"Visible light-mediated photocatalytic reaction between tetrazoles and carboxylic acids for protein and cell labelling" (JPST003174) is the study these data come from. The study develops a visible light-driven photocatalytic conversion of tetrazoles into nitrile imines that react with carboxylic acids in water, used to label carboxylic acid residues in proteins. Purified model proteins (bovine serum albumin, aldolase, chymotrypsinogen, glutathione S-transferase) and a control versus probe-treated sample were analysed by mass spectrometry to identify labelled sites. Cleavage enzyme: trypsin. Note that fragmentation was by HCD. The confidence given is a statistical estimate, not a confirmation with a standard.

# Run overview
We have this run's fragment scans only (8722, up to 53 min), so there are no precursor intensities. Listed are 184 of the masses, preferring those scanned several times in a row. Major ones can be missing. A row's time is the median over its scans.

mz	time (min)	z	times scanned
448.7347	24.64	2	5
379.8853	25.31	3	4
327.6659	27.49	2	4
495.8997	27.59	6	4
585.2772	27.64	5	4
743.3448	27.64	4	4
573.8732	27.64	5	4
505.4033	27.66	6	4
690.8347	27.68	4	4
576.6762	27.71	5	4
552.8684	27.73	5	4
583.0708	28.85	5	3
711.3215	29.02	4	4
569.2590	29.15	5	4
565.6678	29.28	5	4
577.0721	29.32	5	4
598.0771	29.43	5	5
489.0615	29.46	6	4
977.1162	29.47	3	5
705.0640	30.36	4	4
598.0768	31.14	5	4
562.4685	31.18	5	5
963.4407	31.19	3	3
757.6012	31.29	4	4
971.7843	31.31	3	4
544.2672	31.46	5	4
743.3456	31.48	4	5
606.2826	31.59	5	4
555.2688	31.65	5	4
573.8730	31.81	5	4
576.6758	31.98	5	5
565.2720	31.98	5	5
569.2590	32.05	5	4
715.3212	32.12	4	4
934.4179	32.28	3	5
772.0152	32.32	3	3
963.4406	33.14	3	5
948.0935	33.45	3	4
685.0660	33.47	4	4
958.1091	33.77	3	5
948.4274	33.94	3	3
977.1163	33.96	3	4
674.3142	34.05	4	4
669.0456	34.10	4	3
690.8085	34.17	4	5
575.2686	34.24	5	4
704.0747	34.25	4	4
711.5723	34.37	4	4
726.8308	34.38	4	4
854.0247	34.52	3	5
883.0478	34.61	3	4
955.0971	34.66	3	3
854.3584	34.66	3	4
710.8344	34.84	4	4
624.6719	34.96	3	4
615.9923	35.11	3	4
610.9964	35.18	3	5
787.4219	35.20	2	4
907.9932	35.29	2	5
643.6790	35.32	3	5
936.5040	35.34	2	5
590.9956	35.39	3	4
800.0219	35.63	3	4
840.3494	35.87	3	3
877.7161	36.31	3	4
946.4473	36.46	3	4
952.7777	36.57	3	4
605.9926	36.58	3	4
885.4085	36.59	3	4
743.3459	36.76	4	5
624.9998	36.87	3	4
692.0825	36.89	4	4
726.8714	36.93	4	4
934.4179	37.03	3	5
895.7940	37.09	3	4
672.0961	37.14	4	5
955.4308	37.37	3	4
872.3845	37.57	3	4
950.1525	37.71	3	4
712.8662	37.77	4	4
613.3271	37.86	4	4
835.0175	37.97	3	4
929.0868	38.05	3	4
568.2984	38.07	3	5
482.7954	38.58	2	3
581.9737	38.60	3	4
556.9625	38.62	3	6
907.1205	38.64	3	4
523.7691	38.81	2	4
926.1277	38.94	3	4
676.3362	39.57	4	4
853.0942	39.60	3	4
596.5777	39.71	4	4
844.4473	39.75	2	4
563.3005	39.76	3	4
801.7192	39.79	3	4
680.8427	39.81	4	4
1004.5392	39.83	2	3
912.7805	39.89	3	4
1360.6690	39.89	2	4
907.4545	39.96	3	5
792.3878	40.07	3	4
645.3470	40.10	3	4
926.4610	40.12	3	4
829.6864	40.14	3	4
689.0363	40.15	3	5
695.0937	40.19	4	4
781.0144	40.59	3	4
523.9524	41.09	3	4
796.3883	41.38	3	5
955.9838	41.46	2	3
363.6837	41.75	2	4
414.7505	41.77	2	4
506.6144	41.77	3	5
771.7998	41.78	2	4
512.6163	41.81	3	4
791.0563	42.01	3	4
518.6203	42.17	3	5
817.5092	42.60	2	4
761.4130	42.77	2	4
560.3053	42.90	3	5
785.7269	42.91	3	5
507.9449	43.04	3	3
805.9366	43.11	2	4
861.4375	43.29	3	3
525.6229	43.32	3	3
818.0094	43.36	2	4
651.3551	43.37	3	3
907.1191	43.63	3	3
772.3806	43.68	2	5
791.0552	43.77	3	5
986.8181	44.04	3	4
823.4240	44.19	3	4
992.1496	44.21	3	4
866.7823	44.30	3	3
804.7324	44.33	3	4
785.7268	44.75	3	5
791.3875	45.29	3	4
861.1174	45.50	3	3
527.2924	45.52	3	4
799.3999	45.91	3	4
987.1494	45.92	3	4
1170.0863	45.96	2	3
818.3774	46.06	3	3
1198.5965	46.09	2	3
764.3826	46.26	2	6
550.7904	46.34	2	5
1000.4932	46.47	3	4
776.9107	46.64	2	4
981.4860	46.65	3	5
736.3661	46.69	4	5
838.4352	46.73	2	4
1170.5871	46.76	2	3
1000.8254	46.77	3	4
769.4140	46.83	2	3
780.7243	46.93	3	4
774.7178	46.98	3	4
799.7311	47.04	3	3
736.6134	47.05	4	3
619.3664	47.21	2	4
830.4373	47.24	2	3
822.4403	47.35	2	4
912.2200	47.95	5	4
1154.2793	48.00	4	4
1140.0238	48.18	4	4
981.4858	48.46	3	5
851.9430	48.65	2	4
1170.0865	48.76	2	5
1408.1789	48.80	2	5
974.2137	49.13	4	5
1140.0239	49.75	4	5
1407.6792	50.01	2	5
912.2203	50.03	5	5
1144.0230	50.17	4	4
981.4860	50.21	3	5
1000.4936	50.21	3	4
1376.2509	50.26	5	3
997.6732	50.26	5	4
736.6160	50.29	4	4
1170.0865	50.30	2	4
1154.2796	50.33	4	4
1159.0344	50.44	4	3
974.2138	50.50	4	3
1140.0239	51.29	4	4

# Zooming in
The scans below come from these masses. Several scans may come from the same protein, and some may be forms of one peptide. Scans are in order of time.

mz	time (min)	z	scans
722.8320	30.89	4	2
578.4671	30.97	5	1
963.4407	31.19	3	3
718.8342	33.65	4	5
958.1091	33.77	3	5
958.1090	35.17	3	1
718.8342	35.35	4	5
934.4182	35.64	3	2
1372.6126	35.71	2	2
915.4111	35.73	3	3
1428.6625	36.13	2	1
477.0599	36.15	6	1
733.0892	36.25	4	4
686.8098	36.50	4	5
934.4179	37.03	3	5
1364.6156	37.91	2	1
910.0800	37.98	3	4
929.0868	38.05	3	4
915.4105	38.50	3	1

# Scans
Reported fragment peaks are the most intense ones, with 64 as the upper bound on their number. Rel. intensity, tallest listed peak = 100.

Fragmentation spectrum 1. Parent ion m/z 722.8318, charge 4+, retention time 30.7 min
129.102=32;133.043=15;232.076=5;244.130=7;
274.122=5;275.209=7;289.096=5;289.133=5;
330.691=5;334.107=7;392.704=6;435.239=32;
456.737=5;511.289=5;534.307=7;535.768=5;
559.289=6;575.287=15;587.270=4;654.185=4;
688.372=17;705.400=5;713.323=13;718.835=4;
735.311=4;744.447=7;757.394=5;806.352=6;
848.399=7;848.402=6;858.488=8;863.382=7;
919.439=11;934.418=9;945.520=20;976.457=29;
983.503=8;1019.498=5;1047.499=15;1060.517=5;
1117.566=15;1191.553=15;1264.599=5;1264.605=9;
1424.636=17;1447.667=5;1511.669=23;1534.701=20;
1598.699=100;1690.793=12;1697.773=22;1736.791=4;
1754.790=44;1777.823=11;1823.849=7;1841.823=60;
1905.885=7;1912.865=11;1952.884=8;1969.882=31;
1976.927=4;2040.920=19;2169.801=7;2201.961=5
Assignment: IKDAM[+15.9949]IC[+57.0215]AGASGVSSC[+57.0215]M[+15.9949]GDSGGPLVC[+57.0215]KK [99%]
Peak annotations:
275.209,y2 +KK
435.239,y3 +C[+57.0215]
534.307,y4 +V
744.447,y6 +PL
858.488,y8 +GG
945.520,y9 +S
1117.566,y11 +GD
559.289,y11^2
1264.605,y12 +M[+15.9949]
1424.636,y13 +C[+57.0215]
1511.669,y14 +S
1598.699,y15 +S
1697.773,y16 +V
1754.790,y17 +G
1841.823,y18 +S
1912.865,y19 +A
1969.882,y20 +G
2040.920,y21 +A
575.287,b5
688.372,b6 +I
848.399,b7 +C[+57.0215]
919.439,b8 +A
976.457,b9 +G
1047.499,b10 +A
1191.553,b12 +SG
129.102,y1-H2O
1534.701,y15-CH4SO
1690.793,y17-CH4SO
1736.791,y17-H2O
1777.823,y18-CH4SO
1905.885,y20-CH4SO
1976.927,y21-CH4SO
511.289,b5-CH4SO
983.503,b10-CH4SO
587.270,b12-H2O^2
1447.667,b15-NH3
1019.498,a10
232.076,internal-C[+57.0215]A
244.130,internal-KD
274.122,internal-IC[+57.0215]
289.096,internal-C[+57.0215]AG
289.133,internal-C[+57.0215]K
334.107,internal-DAM[+15.9949]
133.043,Imm-C(cam)

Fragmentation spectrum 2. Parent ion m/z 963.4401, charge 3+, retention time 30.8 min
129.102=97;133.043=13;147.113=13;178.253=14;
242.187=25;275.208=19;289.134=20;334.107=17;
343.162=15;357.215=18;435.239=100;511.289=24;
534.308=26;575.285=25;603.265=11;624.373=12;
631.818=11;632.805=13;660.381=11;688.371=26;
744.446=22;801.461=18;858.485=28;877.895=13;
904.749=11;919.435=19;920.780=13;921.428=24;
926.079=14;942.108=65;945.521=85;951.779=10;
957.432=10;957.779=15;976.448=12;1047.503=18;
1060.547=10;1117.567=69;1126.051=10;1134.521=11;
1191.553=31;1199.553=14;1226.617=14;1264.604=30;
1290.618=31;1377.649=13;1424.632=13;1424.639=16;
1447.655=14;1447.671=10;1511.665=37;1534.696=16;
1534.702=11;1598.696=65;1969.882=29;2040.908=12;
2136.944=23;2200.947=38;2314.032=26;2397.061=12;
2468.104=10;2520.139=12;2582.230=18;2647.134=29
The same neutral mass as scan 1, in a different charge state and at about the same time. Shared peaks include scan 1's y9, y11, y12, y13, y14, y15, y20 and y21.
Assignment: IKDAM[+15.9949]IC[+57.0215]AGASGVSSC[+57.0215]M[+15.9949]GDSGGPLVC[+57.0215]KK [99%]
Peak annotations:
147.113,y1 +K
275.208,y2 +K
435.239,y3 +C[+57.0215]
534.308,y4 +V
744.446,y6 +PL
801.461,y7 +G
858.485,y8 +G
945.521,y9 +S
1060.547,y10 +D
1117.567,y11 +G
1264.604,y12 +M[+15.9949]
632.805,y12^2
1424.632,y13 +C[+57.0215]
1511.665,y14 +S
1598.696,y15 +S
877.895,y17^2 +GV
1969.882,y20 +GAS
2040.908,y21 +A
2200.947,y22 +C[+57.0215]
2314.032,y23 +I
2647.134,y26 +DAM[+15.9949]
242.187,b2 +IK
357.215,b3 +D
575.285,b5 +AM[+15.9949]
688.371,b6 +I
919.435,b8 +C[+57.0215]A
1047.503,b10 +GA
1134.521,b11 +S
1191.553,b12 +G
1290.618,b13 +V
1377.649,b14 +S
129.102,y1-H2O
1447.671,y14-CH4SO
1534.702,y15-CH4SO
2136.944,y22-CH4SO
2397.061,y24-CH4SO
2468.104,y25-CH4SO
511.289,b5-CH4SO
624.373,b6-CH4SO
1226.617,b13-CH4SO
1447.655,b15-NH3
942.108,precursor-CH4SO^3
957.432,precursor-H2O^3
289.134,internal-C[+57.0215]K
334.107,internal-DAM[+15.9949]
133.043,Imm-C(cam)

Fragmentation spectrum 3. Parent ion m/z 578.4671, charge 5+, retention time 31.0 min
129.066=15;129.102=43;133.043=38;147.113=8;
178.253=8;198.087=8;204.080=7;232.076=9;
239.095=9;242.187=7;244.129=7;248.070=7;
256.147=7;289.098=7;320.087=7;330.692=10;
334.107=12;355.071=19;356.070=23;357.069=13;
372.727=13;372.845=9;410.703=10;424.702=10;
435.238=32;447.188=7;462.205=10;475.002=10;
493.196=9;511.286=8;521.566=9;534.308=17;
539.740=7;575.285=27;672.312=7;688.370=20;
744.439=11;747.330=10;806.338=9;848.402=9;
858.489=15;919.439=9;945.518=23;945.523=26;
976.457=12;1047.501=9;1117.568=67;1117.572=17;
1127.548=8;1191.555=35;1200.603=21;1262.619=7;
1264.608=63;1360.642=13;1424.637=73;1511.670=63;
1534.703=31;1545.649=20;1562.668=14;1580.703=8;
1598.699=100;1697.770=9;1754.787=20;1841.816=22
The same neutral mass as scan 2, at another charge and at about the same time. Recurring here: scan 2's y6, y8, y9, y11, y12, y13, y14 and y15.
Assignment: IKDAM[+15.9949]IC[+57.0215]AGASGVSSC[+57.0215]M[+15.9949]GDSGGPLVC[+57.0215]KK [99%]
Peak annotations:
147.113,y1 +K
435.238,y3 +C[+57.0215]K
534.308,y4 +V
744.439,y6 +PL
372.727,y6^2
858.489,y8 +GG
945.518,y9 +S
1117.568,y11 +GD
1264.608,y12 +M[+15.9949]
1424.637,y13 +C[+57.0215]
1511.670,y14 +S
1598.699,y15 +S
1697.770,y16 +V
1754.787,y17 +G
1841.816,y18 +S
242.187,b2 +IK
575.285,b5 +DAM[+15.9949]
688.370,b6 +I
848.402,b7 +C[+57.0215]
424.702,b7^2
919.439,b8 +A
976.457,b9 +G
1047.501,b10 +A
1191.555,b12 +SG
129.102,y1-H2O
1200.603,y12-CH4SO
1360.642,y13-CH4SO
747.330,y14-H2O^2
1534.703,y15-CH4SO
1580.703,y15-H2O
511.286,b5-CH4SO
1127.548,b12-CH4SO
129.066,internal-AG
204.080,internal-C[+57.0215]A-CO
232.076,internal-C[+57.0215]A
244.129,internal-KD
248.070,internal-SC[+57.0215]
289.098,internal-C[+57.0215]AG
334.107,internal-DAM[+15.9949]
462.205,internal-KDAM[+15.9949]
133.043,Imm-C(cam)

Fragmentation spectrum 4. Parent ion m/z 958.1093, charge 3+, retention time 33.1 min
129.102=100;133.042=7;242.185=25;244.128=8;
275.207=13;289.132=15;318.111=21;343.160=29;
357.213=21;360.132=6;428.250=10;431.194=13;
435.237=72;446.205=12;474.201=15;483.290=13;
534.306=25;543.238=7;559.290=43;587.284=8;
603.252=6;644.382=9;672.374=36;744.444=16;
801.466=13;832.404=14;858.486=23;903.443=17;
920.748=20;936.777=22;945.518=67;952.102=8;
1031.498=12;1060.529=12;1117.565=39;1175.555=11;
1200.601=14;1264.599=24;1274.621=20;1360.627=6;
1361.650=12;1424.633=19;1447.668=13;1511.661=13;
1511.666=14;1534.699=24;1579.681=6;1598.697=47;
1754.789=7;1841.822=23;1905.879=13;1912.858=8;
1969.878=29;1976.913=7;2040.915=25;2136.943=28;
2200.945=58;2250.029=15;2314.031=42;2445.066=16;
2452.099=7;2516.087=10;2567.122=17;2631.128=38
Compared with scan 1, the neutral mass is about 15.99 Da lighter. Shared peaks include that scan's y13, y14, y15, y17, y18, y19, y20 and y21. Moved by the same mass: scan 1's b5 to 559.290, b6 to 672.374, b7 to 832.404, b8 to 903.443, b10 to 1031.498.
Assignment: IKDAMIC[+57.0215]AGASGVSSC[+57.0215]M[+15.9949]GDSGGPLVC[+57.0215]KK [99%]
Peak annotations:
275.207,y2 +KK
435.237,y3 +C[+57.0215]
534.306,y4 +V
744.444,y6 +PL
801.466,y7 +G
858.486,y8 +G
945.518,y9 +S
1117.565,y11 +GD
1264.599,y12 +M[+15.9949]
1424.633,y13 +C[+57.0215]
1511.666,y14 +S
1598.697,y15 +S
1754.789,y17 +GV
1841.822,y18 +S
1912.858,y19 +A
1969.878,y20 +G
2040.915,y21 +A
2200.945,y22 +C[+57.0215]
2314.031,y23 +I
2445.066,y24 +M
2516.087,y25 +A
2631.128,y26 +D
242.185,b2 +IK
357.213,b3 +D
428.250,b4 +A
559.290,b5 +M
672.374,b6 +I
832.404,b7 +C[+57.0215]
903.443,b8 +A
1031.498,b10 +GA
1175.555,b12 +SG
1274.621,b13 +V
1361.650,b14 +S
129.102,y1-H2O
1200.601,y12-CH4SO
1360.627,y13-CH4SO
1447.668,y14-CH4SO
1534.699,y15-CH4SO
1905.879,y20-CH4SO
1976.913,y21-CH4SO
2136.943,y22-CH4SO
2250.029,y23-CH4SO
2452.099,y25-CH4SO
2567.122,y26-CH4SO
644.382,a6
936.777,precursor-CH4SO^3
952.102,precursor-H2O^3
244.128,internal-KD
289.132,internal-C[+57.0215]K
318.111,internal-DAM
360.132,internal-C[+57.0215]AGA
431.194,internal-DAMI
446.205,internal-KDAM
133.042,Imm-C(cam)

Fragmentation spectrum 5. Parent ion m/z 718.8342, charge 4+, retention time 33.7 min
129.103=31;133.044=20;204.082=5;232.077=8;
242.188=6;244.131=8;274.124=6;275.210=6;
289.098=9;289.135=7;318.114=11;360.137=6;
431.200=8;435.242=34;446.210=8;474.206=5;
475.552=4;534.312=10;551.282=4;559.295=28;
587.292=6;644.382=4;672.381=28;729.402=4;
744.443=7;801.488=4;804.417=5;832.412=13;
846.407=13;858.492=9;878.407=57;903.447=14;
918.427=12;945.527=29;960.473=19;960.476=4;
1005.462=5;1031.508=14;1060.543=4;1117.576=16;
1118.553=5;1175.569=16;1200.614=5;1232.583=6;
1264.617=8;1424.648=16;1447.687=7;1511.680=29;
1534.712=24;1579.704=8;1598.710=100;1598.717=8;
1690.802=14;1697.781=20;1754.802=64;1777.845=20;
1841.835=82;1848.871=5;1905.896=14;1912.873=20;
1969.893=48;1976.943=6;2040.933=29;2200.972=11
Same neutral mass as scan 4, in a different charge state. Shared peaks include that scan's y14, y15, y17, y18, y19, y20, y21 and y22.
Assignment: IKDAMIC[+57.0215]AGASGVSSC[+57.0215]M[+15.9949]GDSGGPLVC[+57.0215]KK [99%]
Peak annotations:
275.210,y2 +KK
435.242,y3 +C[+57.0215]
534.312,y4 +V
744.443,y6 +PL
858.492,y8 +GG
945.527,y9 +S
1117.576,y11 +GD
1264.617,y12 +M[+15.9949]
1424.648,y13 +C[+57.0215]
475.552,y13^3
1511.680,y14 +S
1598.710,y15 +S
1697.781,y16 +V
1754.802,y17 +G
1841.835,y18 +S
1912.873,y19 +A
1969.893,y20 +G
2040.933,y21 +A
2200.972,y22 +C[+57.0215]
242.188,b2 +IK
559.295,b5 +DAM
672.381,b6 +I
832.412,b7 +C[+57.0215]
903.447,b8 +A
960.473,b9 +G
1031.508,b10 +A
1118.553,b11 +S
1175.569,b12 +G
129.103,y1-H2O
1200.614,y12-CH4SO
1447.687,y14-CH4SO
1534.712,y15-CH4SO
1690.802,y17-CH4SO
1777.845,y18-CH4SO
1848.871,y19-CH4SO
1905.896,y20-CH4SO
1976.943,y21-CH4SO
644.382,a6
804.417,a7
204.082,internal-C[+57.0215]A-CO
232.077,internal-C[+57.0215]A
244.131,internal-KD
274.124,internal-IC[+57.0215]
289.098,internal-C[+57.0215]AG
289.135,internal-C[+57.0215]K
318.114,internal-DAM
360.137,internal-C[+57.0215]AGA
431.200,internal-DAMI
446.210,internal-KDAM
133.044,Imm-C(cam)

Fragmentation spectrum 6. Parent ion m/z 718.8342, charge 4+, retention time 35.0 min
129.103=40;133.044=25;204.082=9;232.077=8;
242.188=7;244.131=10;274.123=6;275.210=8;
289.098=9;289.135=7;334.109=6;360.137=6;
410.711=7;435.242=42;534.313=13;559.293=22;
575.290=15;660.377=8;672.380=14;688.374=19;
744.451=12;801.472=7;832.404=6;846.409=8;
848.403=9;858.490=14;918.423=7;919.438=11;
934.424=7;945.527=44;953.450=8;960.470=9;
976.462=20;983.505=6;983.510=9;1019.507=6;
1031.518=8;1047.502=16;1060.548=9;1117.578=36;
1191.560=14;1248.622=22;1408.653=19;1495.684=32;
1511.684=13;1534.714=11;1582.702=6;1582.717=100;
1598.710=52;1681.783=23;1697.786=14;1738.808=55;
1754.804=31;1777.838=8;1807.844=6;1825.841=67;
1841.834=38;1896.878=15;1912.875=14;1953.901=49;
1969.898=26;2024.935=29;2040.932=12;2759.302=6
Same precursor as scan 5. A modification may sit on another residue here, which would move the fragments between the two sites. The peaks in common include scan 5's b2, y2, y3, y4, y6, y8, y9 and y11.
Assignment: IKDAM[+15.9949]IC[+57.0215]AGASGVSSC[+57.0215]MGDSGGPLVC[+57.0215]KK [99%]
Peak annotations:
275.210,y2 +KK
435.242,y3 +C[+57.0215]
534.313,y4 +V
744.451,y6 +PL
801.472,y7 +G
858.490,y8 +G
945.527,y9 +S
1060.548,y10 +D
1117.578,y11 +G
559.293,y11^2
1248.622,y12 +M
1408.653,y13 +C[+57.0215]
1495.684,y14 +S
1582.717,y15 +S
1681.783,y16 +V
1738.808,y17 +G
1825.841,y18 +S
1896.878,y19 +A
1953.901,y20 +G
2024.935,y21 +A
242.188,b2 +IK
575.290,b5 +DAM[+15.9949]
688.374,b6 +I
848.403,b7 +C[+57.0215]
919.438,b8 +A
976.462,b9 +G
1047.502,b10 +A
1191.560,b12 +SG
129.103,y1-H2O
1807.844,y18-H2O
983.505,b10-CH4SO
660.377,a6
1019.507,a10
204.082,internal-C[+57.0215]A-CO
232.077,internal-C[+57.0215]A
244.131,internal-KD
274.123,internal-IC[+57.0215]
289.098,internal-C[+57.0215]AG
289.135,internal-C[+57.0215]K
334.109,internal-DAM[+15.9949]
360.137,internal-C[+57.0215]AGA
133.044,Imm-C(cam)

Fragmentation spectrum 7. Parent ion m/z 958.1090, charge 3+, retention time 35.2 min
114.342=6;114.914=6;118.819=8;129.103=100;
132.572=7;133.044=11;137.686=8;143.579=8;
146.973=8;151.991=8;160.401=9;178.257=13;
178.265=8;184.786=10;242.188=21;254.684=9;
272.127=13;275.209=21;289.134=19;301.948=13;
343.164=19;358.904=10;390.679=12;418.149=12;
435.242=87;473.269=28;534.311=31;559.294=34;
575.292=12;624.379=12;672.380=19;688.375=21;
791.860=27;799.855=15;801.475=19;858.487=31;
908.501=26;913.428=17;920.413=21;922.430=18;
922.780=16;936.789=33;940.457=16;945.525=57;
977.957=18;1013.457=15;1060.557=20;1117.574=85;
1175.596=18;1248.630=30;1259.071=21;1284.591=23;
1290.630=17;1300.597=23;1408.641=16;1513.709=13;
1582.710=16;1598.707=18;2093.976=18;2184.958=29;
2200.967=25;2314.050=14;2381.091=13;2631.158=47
Same precursor as scan 4, but 2 min later. A modification may sit on another residue here, which would move the fragments between the two sites. Shared peaks include scan 4's y2, y3, y4, y7, y8, y9, y11 and y26.
Assignment: IKDAM[+15.9949]IC[+57.0215]AGASGVSSC[+57.0215]MGDSGGPLVC[+57.0215]KK [99%]
Peak annotations:
275.209,y2 +KK
435.242,y3 +C[+57.0215]
534.311,y4 +V
801.475,y7 +GPL
858.487,y8 +G
945.525,y9 +S
473.269,y9^2
1060.557,y10 +D
1117.574,y11 +G
559.294,y11^2
1248.630,y12 +M
1408.641,y13 +C[+57.0215]
1582.710,y15 +SS
791.860,y15^2
913.428,y18^2 +SGV
2184.958,y22
2631.158,y26
242.188,b2 +IK
575.292,b5 +DAM[+15.9949]
688.375,b6 +I
1290.630,b13
129.103,y1-H2O
2381.091,y24-CH4SO
624.379,b6-CH4SO
936.789,precursor-CH4SO^3
289.134,internal-C[+57.0215]K
133.044,Imm-C(cam)

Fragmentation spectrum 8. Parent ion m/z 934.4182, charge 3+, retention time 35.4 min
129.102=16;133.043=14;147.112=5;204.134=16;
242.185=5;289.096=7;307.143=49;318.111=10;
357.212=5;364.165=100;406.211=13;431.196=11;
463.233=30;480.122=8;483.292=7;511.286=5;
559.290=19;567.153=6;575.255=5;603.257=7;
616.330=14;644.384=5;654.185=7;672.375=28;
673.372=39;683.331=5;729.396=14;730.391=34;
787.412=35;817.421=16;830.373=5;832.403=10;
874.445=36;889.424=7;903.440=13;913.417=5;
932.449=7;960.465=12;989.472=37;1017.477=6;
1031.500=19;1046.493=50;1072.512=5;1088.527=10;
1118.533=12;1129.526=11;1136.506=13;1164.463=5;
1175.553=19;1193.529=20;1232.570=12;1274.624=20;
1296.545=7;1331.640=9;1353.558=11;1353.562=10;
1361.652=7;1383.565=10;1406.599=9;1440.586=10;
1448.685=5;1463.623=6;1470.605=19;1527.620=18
Assignment: IKDAMIC[+57.0215]AGASGVSSC[+57.0215]M[+15.9949]GDSGGPLVC[+57.0215]K[+57.0215] [45%]
Peak annotations:
204.134,y1 +K[+57.0215]
364.165,y2 +C[+57.0215]
463.233,y3 +V
673.372,y5 +PL
730.391,y6 +G
787.412,y7 +G
874.445,y8 +S
989.472,y9 +D
1046.493,y10 +G
1193.529,y11 +M[+15.9949]
1353.558,y12 +C[+57.0215]
1440.586,y13 +S
1527.620,y14 +S
242.185,b2 +IK
357.212,b3 +D
559.290,b5 +AM
672.375,b6 +I
832.403,b7 +C[+57.0215]
903.440,b8 +A
960.465,b9 +G
1031.500,b10 +A
1118.533,b11 +S
1175.553,b12 +G
1274.624,b13 +V
1361.652,b14 +S
1448.685,b15 +S
1129.526,y11-CH4SO
1463.623,y14-CH4SO
644.384,a6
289.096,internal-C[+57.0215]AG
318.111,internal-DAM
431.196,internal-DAMI
480.122,internal-C[+57.0215]M[+15.9949]GD
133.043,Imm-C(cam)

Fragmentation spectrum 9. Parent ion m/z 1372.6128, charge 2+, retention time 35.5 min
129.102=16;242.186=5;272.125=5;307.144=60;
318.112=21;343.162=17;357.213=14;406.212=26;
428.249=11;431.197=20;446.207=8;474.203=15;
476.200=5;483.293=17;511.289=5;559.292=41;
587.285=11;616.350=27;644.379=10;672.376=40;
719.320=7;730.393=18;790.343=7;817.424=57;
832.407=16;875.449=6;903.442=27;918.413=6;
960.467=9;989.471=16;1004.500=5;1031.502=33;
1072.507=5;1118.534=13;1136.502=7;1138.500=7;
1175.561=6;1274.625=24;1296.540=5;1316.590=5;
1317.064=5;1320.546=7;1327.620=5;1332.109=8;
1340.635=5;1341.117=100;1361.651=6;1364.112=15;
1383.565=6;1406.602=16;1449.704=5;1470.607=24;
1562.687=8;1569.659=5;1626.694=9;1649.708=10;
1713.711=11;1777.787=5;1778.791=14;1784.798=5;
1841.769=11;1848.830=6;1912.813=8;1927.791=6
Compared with scan 7, this peptide measures about 128.09 Da lighter. The peaks in common include that scan's b2. Moved by the same mass: scan 7's y3 to 307.144 (y2 here), y4 to 406.212 (y3 here), y8 to 730.393 (y7 here), y9 to 817.424 (y8 here), y11 to 989.471 (y10 here).
Assignment: IKDAMIC[+57.0215]AGASGVSSC[+57.0215]M[+15.9949]GDSGGPLVC[+57.0215]K [99%]
Peak annotations:
307.144,y2 +C[+57.0215]K
406.212,y3 +V
616.350,y5 +PL
730.393,y7 +GG
817.424,y8 +S
989.471,y10 +GD
1136.502,y11 +M[+15.9949]
1296.540,y12 +C[+57.0215]
1383.565,y13 +S
1470.607,y14 +S
1569.659,y15 +V
1626.694,y16 +G
1713.711,y17 +S
1841.769,y19 +GA
1912.813,y20 +A
242.186,b2 +IK
357.213,b3 +D
428.249,b4 +A
559.292,b5 +M
672.376,b6 +I
832.407,b7 +C[+57.0215]
903.442,b8 +A
960.467,b9 +G
1031.502,b10 +A
1118.534,b11 +S
1175.561,b12 +G
1274.625,b13 +V
1361.651,b14 +S
1927.791,b19
129.102,y1-H2O
1072.507,y11-CH4SO
1406.602,y14-CH4SO
1562.687,y16-CH4SO
1777.787,y19-CH4SO
1848.830,y20-CH4SO
644.379,a6
875.449,a8
1364.112,precursor-NH3^2
318.112,internal-DAM
431.197,internal-DAMI
446.207,internal-KDAM
476.200,internal-AMIC[+57.0215]

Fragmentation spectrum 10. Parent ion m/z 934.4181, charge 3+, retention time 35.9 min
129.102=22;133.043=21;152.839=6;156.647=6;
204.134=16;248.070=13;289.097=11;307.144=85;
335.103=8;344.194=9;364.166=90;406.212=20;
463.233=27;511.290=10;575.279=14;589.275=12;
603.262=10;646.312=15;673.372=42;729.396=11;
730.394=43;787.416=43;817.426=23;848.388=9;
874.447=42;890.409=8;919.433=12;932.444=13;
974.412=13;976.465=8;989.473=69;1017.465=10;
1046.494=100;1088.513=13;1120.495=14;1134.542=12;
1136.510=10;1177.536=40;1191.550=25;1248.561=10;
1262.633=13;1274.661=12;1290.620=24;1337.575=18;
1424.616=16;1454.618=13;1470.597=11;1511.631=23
Assignment: none found

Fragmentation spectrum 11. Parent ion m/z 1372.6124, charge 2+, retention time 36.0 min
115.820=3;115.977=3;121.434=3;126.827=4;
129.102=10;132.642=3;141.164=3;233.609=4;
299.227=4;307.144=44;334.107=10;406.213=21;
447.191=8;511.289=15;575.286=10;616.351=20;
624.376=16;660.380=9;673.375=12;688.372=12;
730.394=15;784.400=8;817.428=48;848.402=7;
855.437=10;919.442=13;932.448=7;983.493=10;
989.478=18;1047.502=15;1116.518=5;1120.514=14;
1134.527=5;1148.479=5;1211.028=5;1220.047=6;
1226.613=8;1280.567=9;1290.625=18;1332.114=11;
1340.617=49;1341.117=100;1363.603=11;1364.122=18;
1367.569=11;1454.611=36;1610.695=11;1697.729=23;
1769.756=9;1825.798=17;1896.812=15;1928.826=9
The same precursor as scan 9 and at about the same time. A modification may sit on another residue here, which would move the fragments between the two sites. The peaks in common include that scan's y2, y3, y5, y7, y8 and y10.
Assignment: IKDAM[+15.9949]IC[+57.0215]AGASGVSSC[+57.0215]MGDSGGPLVC[+57.0215]K [99%]
Peak annotations:
307.144,y2 +C[+57.0215]K
406.213,y3 +V
616.351,y5 +PL
673.375,y6 +G
730.394,y7 +G
817.428,y8 +S
932.448,y9 +D
989.478,y10 +G
1120.514,y11 +M
1280.567,y12 +C[+57.0215]
1367.569,y13 +S
1454.611,y14 +S
1610.695,y16 +GV
1697.729,y17 +S
1825.798,y19 +GA
1896.812,y20 +A
575.286,b5
688.372,b6 +I
848.402,b7 +C[+57.0215]
919.442,b8 +A
1047.502,b10 +GA
1134.527,b11 +S
1290.625,b13 +GV
129.102,y1-H2O
511.289,b5-CH4SO
624.376,b6-CH4SO
784.400,b7-CH4SO
855.437,b8-CH4SO
1116.518,b11-H2O
1211.028,b25-NH3^2
660.380,a6
1340.617,precursor-CH4SO^2
1363.603,precursor-H2O^2
1364.122,precursor-NH3^2
334.107,internal-DAM[+15.9949]
447.191,internal-DAM[+15.9949]I
1341.117,precursor-CH4SO^2 M+1

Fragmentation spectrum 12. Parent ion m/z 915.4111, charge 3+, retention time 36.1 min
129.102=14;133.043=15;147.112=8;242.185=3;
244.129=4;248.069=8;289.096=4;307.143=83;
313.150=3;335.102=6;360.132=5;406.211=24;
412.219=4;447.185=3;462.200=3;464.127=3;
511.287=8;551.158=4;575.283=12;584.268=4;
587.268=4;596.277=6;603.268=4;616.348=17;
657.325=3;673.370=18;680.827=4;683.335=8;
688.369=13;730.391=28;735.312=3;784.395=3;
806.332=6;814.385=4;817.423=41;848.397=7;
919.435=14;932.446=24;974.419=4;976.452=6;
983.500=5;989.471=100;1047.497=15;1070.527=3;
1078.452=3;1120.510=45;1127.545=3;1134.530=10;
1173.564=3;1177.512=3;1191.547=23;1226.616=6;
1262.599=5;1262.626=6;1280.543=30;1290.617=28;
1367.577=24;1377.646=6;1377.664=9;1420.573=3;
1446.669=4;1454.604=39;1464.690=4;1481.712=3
The same neutral mass as scan 9, at another charge. A modification may sit on another residue here, which would move the fragments between the two sites. Shared peaks include that scan's b2, y2, y3, y5, y7, y8 and y10.
Assignment: IKDAM[+15.9949]IC[+57.0215]AGASGVSSC[+57.0215]MGDSGGPLVC[+57.0215]K [99%]
Peak annotations:
147.112,y1 +K
307.143,y2 +C[+57.0215]
406.211,y3 +V
616.348,y5 +PL
673.370,y6 +G
730.391,y7 +G
817.423,y8 +S
932.446,y9 +D
989.471,y10 +G
1120.510,y11 +M
1280.543,y12 +C[+57.0215]
1367.577,y13 +S
1454.604,y14 +S
242.185,b2 +IK
575.283,b5 +DAM[+15.9949]
688.369,b6 +I
848.397,b7 +C[+57.0215]
919.435,b8 +A
976.452,b9 +G
1047.497,b10 +A
1134.530,b11 +S
1191.547,b12 +G
596.277,b12^2
1290.617,b13 +V
1377.646,b14 +S
1464.690,b15 +S
129.102,y1-H2O
511.287,b5-CH4SO
983.500,b10-CH4SO
1070.527,b11-CH4SO
1127.545,b12-CH4SO
587.268,b12-H2O^2
1226.616,b13-CH4SO
1446.669,b15-H2O
1262.626,a13
244.129,internal-KD
248.069,internal-SC[+57.0215]
289.096,internal-C[+57.0215]AG
335.102,internal-SSC[+57.0215]
360.132,internal-C[+57.0215]AGA
462.200,internal-KDAM[+15.9949]
464.127,internal-C[+57.0215]MGD
133.043,Imm-C(cam)

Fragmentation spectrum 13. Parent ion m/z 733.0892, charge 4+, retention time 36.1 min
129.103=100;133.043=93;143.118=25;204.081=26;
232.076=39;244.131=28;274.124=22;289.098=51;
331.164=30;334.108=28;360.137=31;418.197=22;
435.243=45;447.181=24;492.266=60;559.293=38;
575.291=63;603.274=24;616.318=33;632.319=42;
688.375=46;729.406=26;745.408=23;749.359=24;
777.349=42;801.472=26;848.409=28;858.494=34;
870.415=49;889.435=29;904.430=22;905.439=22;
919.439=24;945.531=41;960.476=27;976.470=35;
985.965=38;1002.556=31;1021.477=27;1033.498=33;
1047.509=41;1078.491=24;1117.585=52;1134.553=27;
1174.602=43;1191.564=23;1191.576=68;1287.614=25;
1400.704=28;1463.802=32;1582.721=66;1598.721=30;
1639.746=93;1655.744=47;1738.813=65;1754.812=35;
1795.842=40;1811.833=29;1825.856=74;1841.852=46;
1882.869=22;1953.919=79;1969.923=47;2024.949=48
Assignment: unidentified

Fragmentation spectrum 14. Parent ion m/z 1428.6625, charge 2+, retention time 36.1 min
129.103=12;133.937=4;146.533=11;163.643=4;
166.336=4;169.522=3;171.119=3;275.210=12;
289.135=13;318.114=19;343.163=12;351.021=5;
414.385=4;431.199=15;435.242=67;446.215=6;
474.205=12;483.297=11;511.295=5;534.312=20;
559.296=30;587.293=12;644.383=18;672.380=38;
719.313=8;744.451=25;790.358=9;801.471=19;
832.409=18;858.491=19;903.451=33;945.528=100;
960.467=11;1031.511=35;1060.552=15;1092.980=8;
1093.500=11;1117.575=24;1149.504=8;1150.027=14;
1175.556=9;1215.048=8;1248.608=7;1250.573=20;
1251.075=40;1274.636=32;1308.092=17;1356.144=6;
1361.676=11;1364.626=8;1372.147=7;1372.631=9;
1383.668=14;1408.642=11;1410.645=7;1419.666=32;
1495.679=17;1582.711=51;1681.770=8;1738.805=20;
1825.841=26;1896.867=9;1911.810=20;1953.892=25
Compared with scan 7, this peptide measures about 15.99 Da lighter. Shared peaks include that scan's y7, y8, y9, y10, y11, y12, y13 and y15. Shifted by that mass: that scan's b5 to 559.296, b6 to 672.380, b13 to 1274.636.
Assignment: IKDAMIC[+57.0215]AGASGVSSC[+57.0215]MGDSGGPLVC[+57.0215]KK [99%]
Peak annotations:
275.210,y2 +KK
435.242,y3 +C[+57.0215]
534.312,y4 +V
744.451,y6 +PL
801.471,y7 +G
858.491,y8 +G
945.528,y9 +S
1060.552,y10 +D
1117.575,y11 +G
1248.608,y12 +M
1408.642,y13 +C[+57.0215]
1495.679,y14 +S
1582.711,y15 +S
1681.770,y16 +V
1738.805,y17 +G
1825.841,y18 +S
1896.867,y19 +A
1953.892,y20 +G
1092.980,y22^2 +C[+57.0215]A
1215.048,y24^2 +MI
1250.573,y25^2 +A
1308.092,y26^2 +D
1372.147,y27^2 +K
559.296,b5
672.380,b6 +I
832.409,b7 +C[+57.0215]
903.451,b8 +A
960.467,b9 +G
1031.511,b10 +A
1175.556,b12 +SG
1274.636,b13 +V
1361.676,b14 +S
1911.810,b19
129.103,y1-H2O
644.383,a6
1419.666,precursor-H2O^2
289.135,internal-C[+57.0215]K
318.114,internal-DAM
431.199,internal-DAMI
1251.075,y25^2 M+1

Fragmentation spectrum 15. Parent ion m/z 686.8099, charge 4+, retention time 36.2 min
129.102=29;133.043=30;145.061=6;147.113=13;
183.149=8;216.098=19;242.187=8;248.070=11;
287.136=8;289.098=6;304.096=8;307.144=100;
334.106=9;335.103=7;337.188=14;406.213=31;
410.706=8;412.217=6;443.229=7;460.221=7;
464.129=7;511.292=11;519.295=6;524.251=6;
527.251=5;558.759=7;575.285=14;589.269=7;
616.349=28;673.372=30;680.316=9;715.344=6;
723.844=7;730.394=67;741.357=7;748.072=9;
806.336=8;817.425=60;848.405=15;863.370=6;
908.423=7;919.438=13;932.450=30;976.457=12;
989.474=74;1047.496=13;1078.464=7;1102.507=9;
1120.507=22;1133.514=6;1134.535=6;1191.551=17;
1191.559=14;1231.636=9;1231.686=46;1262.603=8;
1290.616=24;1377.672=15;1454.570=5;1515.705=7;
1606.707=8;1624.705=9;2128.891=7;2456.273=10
Same neutral mass as scan 11, in a different charge state and at about the same time. The peaks in common include scan 11's y3, y5, y6, y7, y8, y9, y10 and y11.
Assignment: IKDAM[+15.9949]IC[+57.0215]AGASGVSSC[+57.0215]MGDSGGPLVC[+57.0215]K [99%]
Peak annotations:
147.113,y1 +K
307.144,y2 +C[+57.0215]
406.213,y3 +V
519.295,y4 +L
616.349,y5 +P
673.372,y6 +G
337.188,y6^2
730.394,y7 +G
817.425,y8 +S
932.450,y9 +D
989.474,y10 +G
1120.507,y11 +M
242.187,b2 +IK
575.285,b5 +DAM[+15.9949]
848.405,b7 +IC[+57.0215]
919.438,b8 +A
460.221,b8^2
976.457,b9 +G
1047.496,b10 +A
524.251,b10^2
1134.535,b11 +S
1191.551,b12 +G
1290.616,b13 +V
1624.705,b16 +SSC[+57.0215]
2128.891,b22
129.102,y1-H2O
1102.507,y11-H2O
558.759,b11-H2O^2
680.316,b14-H2O^2
723.844,b15-H2O^2
1606.707,b16-H2O
145.061,internal-SG
216.098,internal-GAS
248.070,internal-SC[+57.0215]
287.136,internal-AGAS
289.098,internal-C[+57.0215]AG
304.096,internal-MGD
334.106,internal-DAM[+15.9949]
335.103,internal-SSC[+57.0215]
464.129,internal-C[+57.0215]MGD
133.043,Imm-C(cam)

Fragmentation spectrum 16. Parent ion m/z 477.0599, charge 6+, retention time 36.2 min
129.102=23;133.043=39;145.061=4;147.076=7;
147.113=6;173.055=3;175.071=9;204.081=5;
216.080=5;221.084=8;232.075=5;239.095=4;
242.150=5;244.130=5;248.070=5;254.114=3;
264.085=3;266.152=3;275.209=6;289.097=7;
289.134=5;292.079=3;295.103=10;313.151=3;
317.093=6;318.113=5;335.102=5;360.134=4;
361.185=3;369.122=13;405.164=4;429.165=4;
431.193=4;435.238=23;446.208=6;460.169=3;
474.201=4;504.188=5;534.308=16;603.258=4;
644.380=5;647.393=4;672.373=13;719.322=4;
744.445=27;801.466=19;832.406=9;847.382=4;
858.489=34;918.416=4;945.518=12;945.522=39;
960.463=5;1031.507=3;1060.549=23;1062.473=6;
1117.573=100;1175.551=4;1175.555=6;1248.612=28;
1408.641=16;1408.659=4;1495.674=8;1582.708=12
Assignment: IKDAMIC[+57.0215]AGASGVSSC[+57.0215]MGDSGGPLVC[+57.0215]KK isolated at M+1 [99%]
Peak annotations:
147.113,y1 +K
275.209,y2 +K
435.238,y3 +C[+57.0215]
534.308,y4 +V
647.393,y5 +L
744.445,y6 +P
801.466,y7 +G
858.489,y8 +G
945.518,y9 +S
1060.549,y10 +D
1117.573,y11 +G
1248.612,y12 +M
1408.641,y13 +C[+57.0215]
1495.674,y14 +S
1582.708,y15 +S
672.373,b6
832.406,b7 +C[+57.0215]
960.463,b9 +AG
1031.507,b10 +A
1175.555,b12 +SG
129.102,y1-H2O
644.380,a6
145.061,internal-SG
147.076,internal-SS-CO
173.055,internal-GD
175.071,internal-SS
204.081,internal-C[+57.0215]A-CO
232.075,internal-C[+57.0215]A
244.130,internal-KD
248.070,internal-SC[+57.0215]
264.085,internal-C[+57.0215]M-CO
289.097,internal-C[+57.0215]AG
289.134,internal-C[+57.0215]K
292.079,internal-C[+57.0215]M
317.093,internal-SSC[+57.0215]-H2O
318.113,internal-DAM
335.102,internal-SSC[+57.0215]
360.134,internal-C[+57.0215]AGA
405.164,internal-MIC[+57.0215]
446.208,internal-KDAM
133.043,Imm-C(cam)

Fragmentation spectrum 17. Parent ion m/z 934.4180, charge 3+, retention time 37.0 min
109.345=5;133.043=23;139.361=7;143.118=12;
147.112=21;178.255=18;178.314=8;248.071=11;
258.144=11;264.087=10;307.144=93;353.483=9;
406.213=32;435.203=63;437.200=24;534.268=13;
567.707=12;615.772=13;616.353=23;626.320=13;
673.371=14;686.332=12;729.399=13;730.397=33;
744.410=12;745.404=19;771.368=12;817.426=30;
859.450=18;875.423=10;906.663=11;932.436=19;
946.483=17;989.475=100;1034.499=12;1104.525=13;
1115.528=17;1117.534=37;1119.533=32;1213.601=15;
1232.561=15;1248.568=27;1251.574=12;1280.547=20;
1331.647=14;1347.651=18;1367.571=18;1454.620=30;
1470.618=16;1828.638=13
Assignment: IK[+57.0215]DAM[+15.9949]IC[+57.0215]AGASGVSSC[+57.0215]MGDSGGPLVC[+57.0215]K [35%]; else [+57.0215]-IKDAM[+15.9949]IC[+57.0215]AGASGVSSC[+57.0215]MGDSGGPLVC[+57.0215]K [25%]; else IKD[+57.0215]AM[+15.9949]IC[+57.0215]AGASGVSSC[+57.0215]MGDSGGPLVC[+57.0215]K [15%]
The fragments leave the site open.
Peak annotations (top candidate):
147.112,y1 +K
307.144,y2 +C[+57.0215]
406.213,y3 +V
616.353,y5 +PL
673.371,y6 +G
730.397,y7 +G
817.426,y8 +S
932.436,y9 +D
989.475,y10 +G
1280.547,y12 +C[+57.0215]M
1367.571,y13 +S
1454.620,y14 +S
745.404,b6
1104.525,b10
1248.568,b12 +SG
1347.651,b13 +V
615.772,b12-H2O^2
248.071,internal-SC[+57.0215]
133.043,Imm-C(cam)

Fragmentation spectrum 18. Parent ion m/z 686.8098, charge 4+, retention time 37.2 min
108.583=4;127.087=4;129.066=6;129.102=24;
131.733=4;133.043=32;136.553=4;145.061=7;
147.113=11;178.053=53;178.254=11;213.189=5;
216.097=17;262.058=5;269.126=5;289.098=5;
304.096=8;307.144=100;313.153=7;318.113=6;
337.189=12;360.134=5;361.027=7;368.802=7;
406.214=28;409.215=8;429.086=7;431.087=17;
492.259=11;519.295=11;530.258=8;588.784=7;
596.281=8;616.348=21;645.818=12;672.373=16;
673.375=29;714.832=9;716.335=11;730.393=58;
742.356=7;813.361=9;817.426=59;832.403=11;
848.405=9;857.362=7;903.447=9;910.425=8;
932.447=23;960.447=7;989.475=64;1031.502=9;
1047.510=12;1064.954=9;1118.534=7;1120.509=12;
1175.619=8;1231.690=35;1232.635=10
The same neutral mass as scan 11, at another charge. A modification may sit on another residue here, which would move the fragments between the two sites. The peaks in common include scan 11's y2, y3, y5, y6, y7, y8, y9 and y10.
Assignment: IKDAMIC[+57.0215]AGASGVSSC[+57.0215]M[+15.9949]GDSGGPLVC[+57.0215]K [90%]; else IKDAM[+15.9949]IC[+57.0215]AGASGVSSC[+57.0215]MGDSGGPLVC[+57.0215]K [5%]
The fragments leave the site open.
Peak annotations (top candidate):
147.113,y1 +K
307.144,y2 +C[+57.0215]
406.214,y3 +V
519.295,y4 +L
616.348,y5 +P
673.375,y6 +G
337.189,y6^2
730.393,y7 +G
817.426,y8 +S
409.215,y8^2
932.447,y9 +D
989.475,y10 +G
857.362,y17^2
672.373,b6
832.403,b7 +C[+57.0215]
903.447,b8 +A
1031.502,b10 +GA
1118.534,b11 +S
1064.954,b22^2
129.102,y1-H2O
716.335,b15-NH3^2
129.066,internal-AG
145.061,internal-SG
216.097,internal-GAS
289.098,internal-C[+57.0215]AG
318.113,internal-DAM
360.134,internal-C[+57.0215]AGA
133.043,Imm-C(cam)

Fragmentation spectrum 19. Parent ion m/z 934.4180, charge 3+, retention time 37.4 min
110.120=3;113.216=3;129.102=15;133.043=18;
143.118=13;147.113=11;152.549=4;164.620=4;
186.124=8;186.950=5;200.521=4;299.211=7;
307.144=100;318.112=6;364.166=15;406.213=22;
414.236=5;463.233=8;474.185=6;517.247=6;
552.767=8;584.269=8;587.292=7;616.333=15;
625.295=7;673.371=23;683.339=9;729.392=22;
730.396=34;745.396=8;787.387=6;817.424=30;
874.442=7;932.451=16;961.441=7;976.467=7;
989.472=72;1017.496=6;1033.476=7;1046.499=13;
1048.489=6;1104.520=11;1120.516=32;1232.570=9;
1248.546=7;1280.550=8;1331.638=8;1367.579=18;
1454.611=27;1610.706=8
Against scan 12, this peptide measures about 57.02 Da heavier. Shared peaks include that scan's y7, y8, y9, y10, y11, y12, y13 and y14. Shifted by that mass: that scan's b2 to 299.211, b6 to 745.396, b8 to 976.467, b9 to 1033.476, b10 to 1104.520.
Assignment: [+57.0215]-IKDAM[+15.9949]IC[+57.0215]AGASGVSSC[+57.0215]MGDSGGPLVC[+57.0215]K [55%]; else IK[+57.0215]DAM[+15.9949]IC[+57.0215]AGASGVSSC[+57.0215]MGDSGGPLVC[+57.0215]K [20%]
The fragments leave the site open.
Peak annotations (top candidate):
147.113,y1 +K
307.144,y2 +C[+57.0215]
406.213,y3 +V
673.371,y6 +GPL
730.396,y7 +G
817.424,y8 +S
932.451,y9 +D
989.472,y10 +G
1120.516,y11 +M
1280.550,y12 +C[+57.0215]
1367.579,y13 +S
1454.611,y14 +S
1610.706,y16 +GV
299.211,b2 +[+57.0215]-IK
414.236,b3 +D
745.396,b6 +AM[+15.9949]I
976.467,b8 +C[+57.0215]A
1033.476,b9 +G
517.247,b9^2
1104.520,b10 +A
552.767,b10^2
129.102,y1-H2O
143.118,a1
133.043,Imm-C(cam)

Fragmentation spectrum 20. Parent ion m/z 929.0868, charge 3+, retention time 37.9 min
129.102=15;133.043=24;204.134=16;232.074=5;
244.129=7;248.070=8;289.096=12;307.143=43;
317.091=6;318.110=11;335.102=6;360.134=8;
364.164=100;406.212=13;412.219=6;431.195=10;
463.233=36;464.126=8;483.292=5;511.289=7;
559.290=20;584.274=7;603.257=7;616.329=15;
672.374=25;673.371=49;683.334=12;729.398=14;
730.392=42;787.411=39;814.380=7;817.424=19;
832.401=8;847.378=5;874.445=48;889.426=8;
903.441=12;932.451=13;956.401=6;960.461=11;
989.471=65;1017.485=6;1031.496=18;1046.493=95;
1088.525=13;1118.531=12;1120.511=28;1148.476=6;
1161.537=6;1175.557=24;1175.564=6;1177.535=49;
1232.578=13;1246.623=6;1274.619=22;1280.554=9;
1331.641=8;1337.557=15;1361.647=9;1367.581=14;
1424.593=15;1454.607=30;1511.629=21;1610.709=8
Assignment: not identified

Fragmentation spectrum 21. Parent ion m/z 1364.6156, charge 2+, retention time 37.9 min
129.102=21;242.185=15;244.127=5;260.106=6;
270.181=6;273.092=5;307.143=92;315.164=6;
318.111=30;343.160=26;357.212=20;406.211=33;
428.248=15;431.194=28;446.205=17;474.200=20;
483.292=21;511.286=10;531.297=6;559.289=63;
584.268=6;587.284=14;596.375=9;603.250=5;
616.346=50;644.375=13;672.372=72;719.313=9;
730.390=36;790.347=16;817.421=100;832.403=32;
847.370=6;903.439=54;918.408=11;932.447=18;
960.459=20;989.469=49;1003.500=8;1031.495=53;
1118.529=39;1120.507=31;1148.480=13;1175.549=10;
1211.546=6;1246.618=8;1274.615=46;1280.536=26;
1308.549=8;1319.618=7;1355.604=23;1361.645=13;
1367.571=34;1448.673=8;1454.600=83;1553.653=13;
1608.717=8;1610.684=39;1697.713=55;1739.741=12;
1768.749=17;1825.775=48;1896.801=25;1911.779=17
Relative to scan 18, the neutral mass is about 15.99 Da lighter. Shared peaks include scan 18's b11, y2, y3, y5, y7, y8, y9 and y10.
Assignment: IKDAMIC[+57.0215]AGASGVSSC[+57.0215]MGDSGGPLVC[+57.0215]K [99%]
Peak annotations:
307.143,y2 +C[+57.0215]K
406.211,y3 +V
616.346,y5 +PL
730.390,y7 +GG
817.421,y8 +S
932.447,y9 +D
989.469,y10 +G
1120.507,y11 +M
1280.536,y12 +C[+57.0215]
1367.571,y13 +S
1454.600,y14 +S
1610.684,y16 +GV
1697.713,y17 +S
1768.749,y18 +A
1825.775,y19 +G
1896.801,y20 +A
242.185,b2 +IK
357.212,b3 +D
428.248,b4 +A
559.289,b5 +M
672.372,b6 +I
832.403,b7 +C[+57.0215]
903.439,b8 +A
960.459,b9 +G
1031.495,b10 +A
1118.529,b11 +S
1175.549,b12 +G
1274.615,b13 +V
1361.645,b14 +S
1448.673,b15 +S
1608.717,b16 +C[+57.0215]
1739.741,b17 +M
1211.546,b25^2
129.102,y1-H2O
531.297,a5
644.375,a6
1003.500,a10
1246.618,a13
1355.604,precursor-H2O^2
244.127,internal-KD
260.106,internal-VC[+57.0215]
315.164,internal-KDA
318.111,internal-DAM
431.194,internal-DAMI
446.205,internal-KDAM

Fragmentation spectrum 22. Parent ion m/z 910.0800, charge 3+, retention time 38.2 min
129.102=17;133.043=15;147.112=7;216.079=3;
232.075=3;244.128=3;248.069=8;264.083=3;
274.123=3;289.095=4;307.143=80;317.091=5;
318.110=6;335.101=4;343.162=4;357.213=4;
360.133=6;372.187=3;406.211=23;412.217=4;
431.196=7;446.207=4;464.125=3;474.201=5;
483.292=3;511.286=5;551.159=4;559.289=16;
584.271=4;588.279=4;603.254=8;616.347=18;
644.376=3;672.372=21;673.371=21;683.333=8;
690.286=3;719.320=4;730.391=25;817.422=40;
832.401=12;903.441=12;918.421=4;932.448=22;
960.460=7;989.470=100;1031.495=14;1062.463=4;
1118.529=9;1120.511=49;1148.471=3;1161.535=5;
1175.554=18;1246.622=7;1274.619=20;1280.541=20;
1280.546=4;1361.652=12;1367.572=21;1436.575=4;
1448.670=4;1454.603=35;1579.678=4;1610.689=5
Same neutral mass as scan 21, at another charge and at about the same time. Shared peaks include scan 21's y8, y9, y10, y11, y12, y13, y14 and y16.
Assignment: IKDAMIC[+57.0215]AGASGVSSC[+57.0215]MGDSGGPLVC[+57.0215]K [99%]
Peak annotations:
147.112,y1 +K
307.143,y2 +C[+57.0215]
406.211,y3 +V
616.347,y5 +PL
673.371,y6 +G
730.391,y7 +G
817.422,y8 +S
932.448,y9 +D
989.470,y10 +G
1120.511,y11 +M
1280.541,y12 +C[+57.0215]
1367.572,y13 +S
1454.603,y14 +S
1610.689,y16 +GV
357.213,b3 +IKD
559.289,b5 +AM
672.372,b6 +I
832.401,b7 +C[+57.0215]
903.441,b8 +A
960.460,b9 +G
1031.495,b10 +A
1118.529,b11 +S
1175.554,b12 +G
588.279,b12^2
1274.619,b13 +V
1361.652,b14 +S
129.102,y1-H2O
644.376,a6
1246.622,a13
232.075,internal-C[+57.0215]A
244.128,internal-KD
248.069,internal-SC[+57.0215]
274.123,internal-IC[+57.0215]
289.095,internal-C[+57.0215]AG
317.091,internal-SSC[+57.0215]-H2O
318.110,internal-DAM
335.101,internal-SSC[+57.0215]
360.133,internal-C[+57.0215]AGA
431.196,internal-DAMI
446.207,internal-KDAM
464.125,internal-C[+57.0215]MGD
133.043,Imm-C(cam)

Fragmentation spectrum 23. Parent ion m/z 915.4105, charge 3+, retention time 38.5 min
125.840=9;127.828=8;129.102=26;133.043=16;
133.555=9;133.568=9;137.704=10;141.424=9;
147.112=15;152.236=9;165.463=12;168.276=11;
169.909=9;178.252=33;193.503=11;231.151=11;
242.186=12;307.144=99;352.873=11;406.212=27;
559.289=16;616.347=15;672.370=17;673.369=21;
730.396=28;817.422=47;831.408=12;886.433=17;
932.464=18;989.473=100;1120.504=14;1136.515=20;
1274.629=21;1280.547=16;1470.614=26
Same neutral mass as scan 18, in a different charge state. Recurring here: that scan's y2, y3, y5, y6, y7, y8, y9 and y10.
Assignment: IKDAMIC[+57.0215]AGASGVSSC[+57.0215]M[+15.9949]GDSGGPLVC[+57.0215]K [99%]
Peak annotations:
147.112,y1 +K
307.144,y2 +C[+57.0215]
406.212,y3 +V
616.347,y5 +PL
673.369,y6 +G
730.396,y7 +G
817.422,y8 +S
932.464,y9 +D
989.473,y10 +G
1136.515,y11 +M[+15.9949]
1470.614,y14 +SSC[+57.0215]
242.186,b2 +IK
559.289,b5 +DAM
672.370,b6 +I
1274.629,b13
129.102,y1-H2O
886.433,b8-NH3
133.043,Imm-C(cam)

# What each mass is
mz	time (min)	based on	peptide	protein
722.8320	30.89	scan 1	IKDAM[+15.9949]IC[+57.0215]AGASGVSSC[+57.0215]M[+15.9949]GDSGGPLVC[+57.0215]KK	Chymotrypsinogen A (P00766)
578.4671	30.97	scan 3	IKDAM[+15.9949]IC[+57.0215]AGASGVSSC[+57.0215]M[+15.9949]GDSGGPLVC[+57.0215]KK	Chymotrypsinogen A (P00766)
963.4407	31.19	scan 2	IKDAM[+15.9949]IC[+57.0215]AGASGVSSC[+57.0215]M[+15.9949]GDSGGPLVC[+57.0215]KK	Chymotrypsinogen A (P00766)
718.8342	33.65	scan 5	IKDAMIC[+57.0215]AGASGVSSC[+57.0215]M[+15.9949]GDSGGPLVC[+57.0215]KK	Chymotrypsinogen A (P00766)
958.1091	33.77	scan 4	IKDAMIC[+57.0215]AGASGVSSC[+57.0215]M[+15.9949]GDSGGPLVC[+57.0215]KK	Chymotrypsinogen A (P00766)
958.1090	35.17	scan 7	IKDAM[+15.9949]IC[+57.0215]AGASGVSSC[+57.0215]MGDSGGPLVC[+57.0215]KK	Chymotrypsinogen A (P00766)
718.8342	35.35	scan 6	IKDAM[+15.9949]IC[+57.0215]AGASGVSSC[+57.0215]MGDSGGPLVC[+57.0215]KK	Chymotrypsinogen A (P00766)
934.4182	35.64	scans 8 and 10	IKDAMIC[+57.0215]AGASGVSSC[+57.0215]M[+15.9949]GDSGGPLVC[+57.0215]K[+57.0215] (only a guess)	Chymotrypsinogen A (P00766), if the peptide is right
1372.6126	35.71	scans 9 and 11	IKDAMIC[+57.0215]AGASGVSSC[+57.0215]M[+15.9949]GDSGGPLVC[+57.0215]K	Chymotrypsinogen A (P00766)
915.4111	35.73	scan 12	IKDAM[+15.9949]IC[+57.0215]AGASGVSSC[+57.0215]MGDSGGPLVC[+57.0215]K	Chymotrypsinogen A (P00766)
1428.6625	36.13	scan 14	IKDAMIC[+57.0215]AGASGVSSC[+57.0215]MGDSGGPLVC[+57.0215]KK	Chymotrypsinogen A (P00766)
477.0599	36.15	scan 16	IKDAMIC[+57.0215]AGASGVSSC[+57.0215]MGDSGGPLVC[+57.0215]KK isolated at M+1	Chymotrypsinogen A (P00766)
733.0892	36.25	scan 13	unknown	-
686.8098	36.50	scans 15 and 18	IKDAM[+15.9949]IC[+57.0215]AGASGVSSC[+57.0215]MGDSGGPLVC[+57.0215]K	Chymotrypsinogen A (P00766)
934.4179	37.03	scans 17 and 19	[+57.0215]-IKDAM[+15.9949]IC[+57.0215]AGASGVSSC[+57.0215]MGDSGGPLVC[+57.0215]K (uncertain)	Chymotrypsinogen A (P00766), if the peptide is right
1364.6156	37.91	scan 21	IKDAMIC[+57.0215]AGASGVSSC[+57.0215]MGDSGGPLVC[+57.0215]K	Chymotrypsinogen A (P00766)
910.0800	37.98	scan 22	IKDAMIC[+57.0215]AGASGVSSC[+57.0215]MGDSGGPLVC[+57.0215]K	Chymotrypsinogen A (P00766)
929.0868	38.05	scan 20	unknown	-
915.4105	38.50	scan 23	IKDAMIC[+57.0215]AGASGVSSC[+57.0215]M[+15.9949]GDSGGPLVC[+57.0215]K	Chymotrypsinogen A (P00766)

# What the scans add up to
- Scans 1, 2, 3, 4, 5, 6, 7, 9, 11, 12, 14, 15, 16, 18, 21, 22 and 23: 2 peptides of Chymotrypsinogen A (P00766, Bos taurus). These scans cover residues 176-203 of its 245 residues. Scans 8, 17 and 19 may belong here too.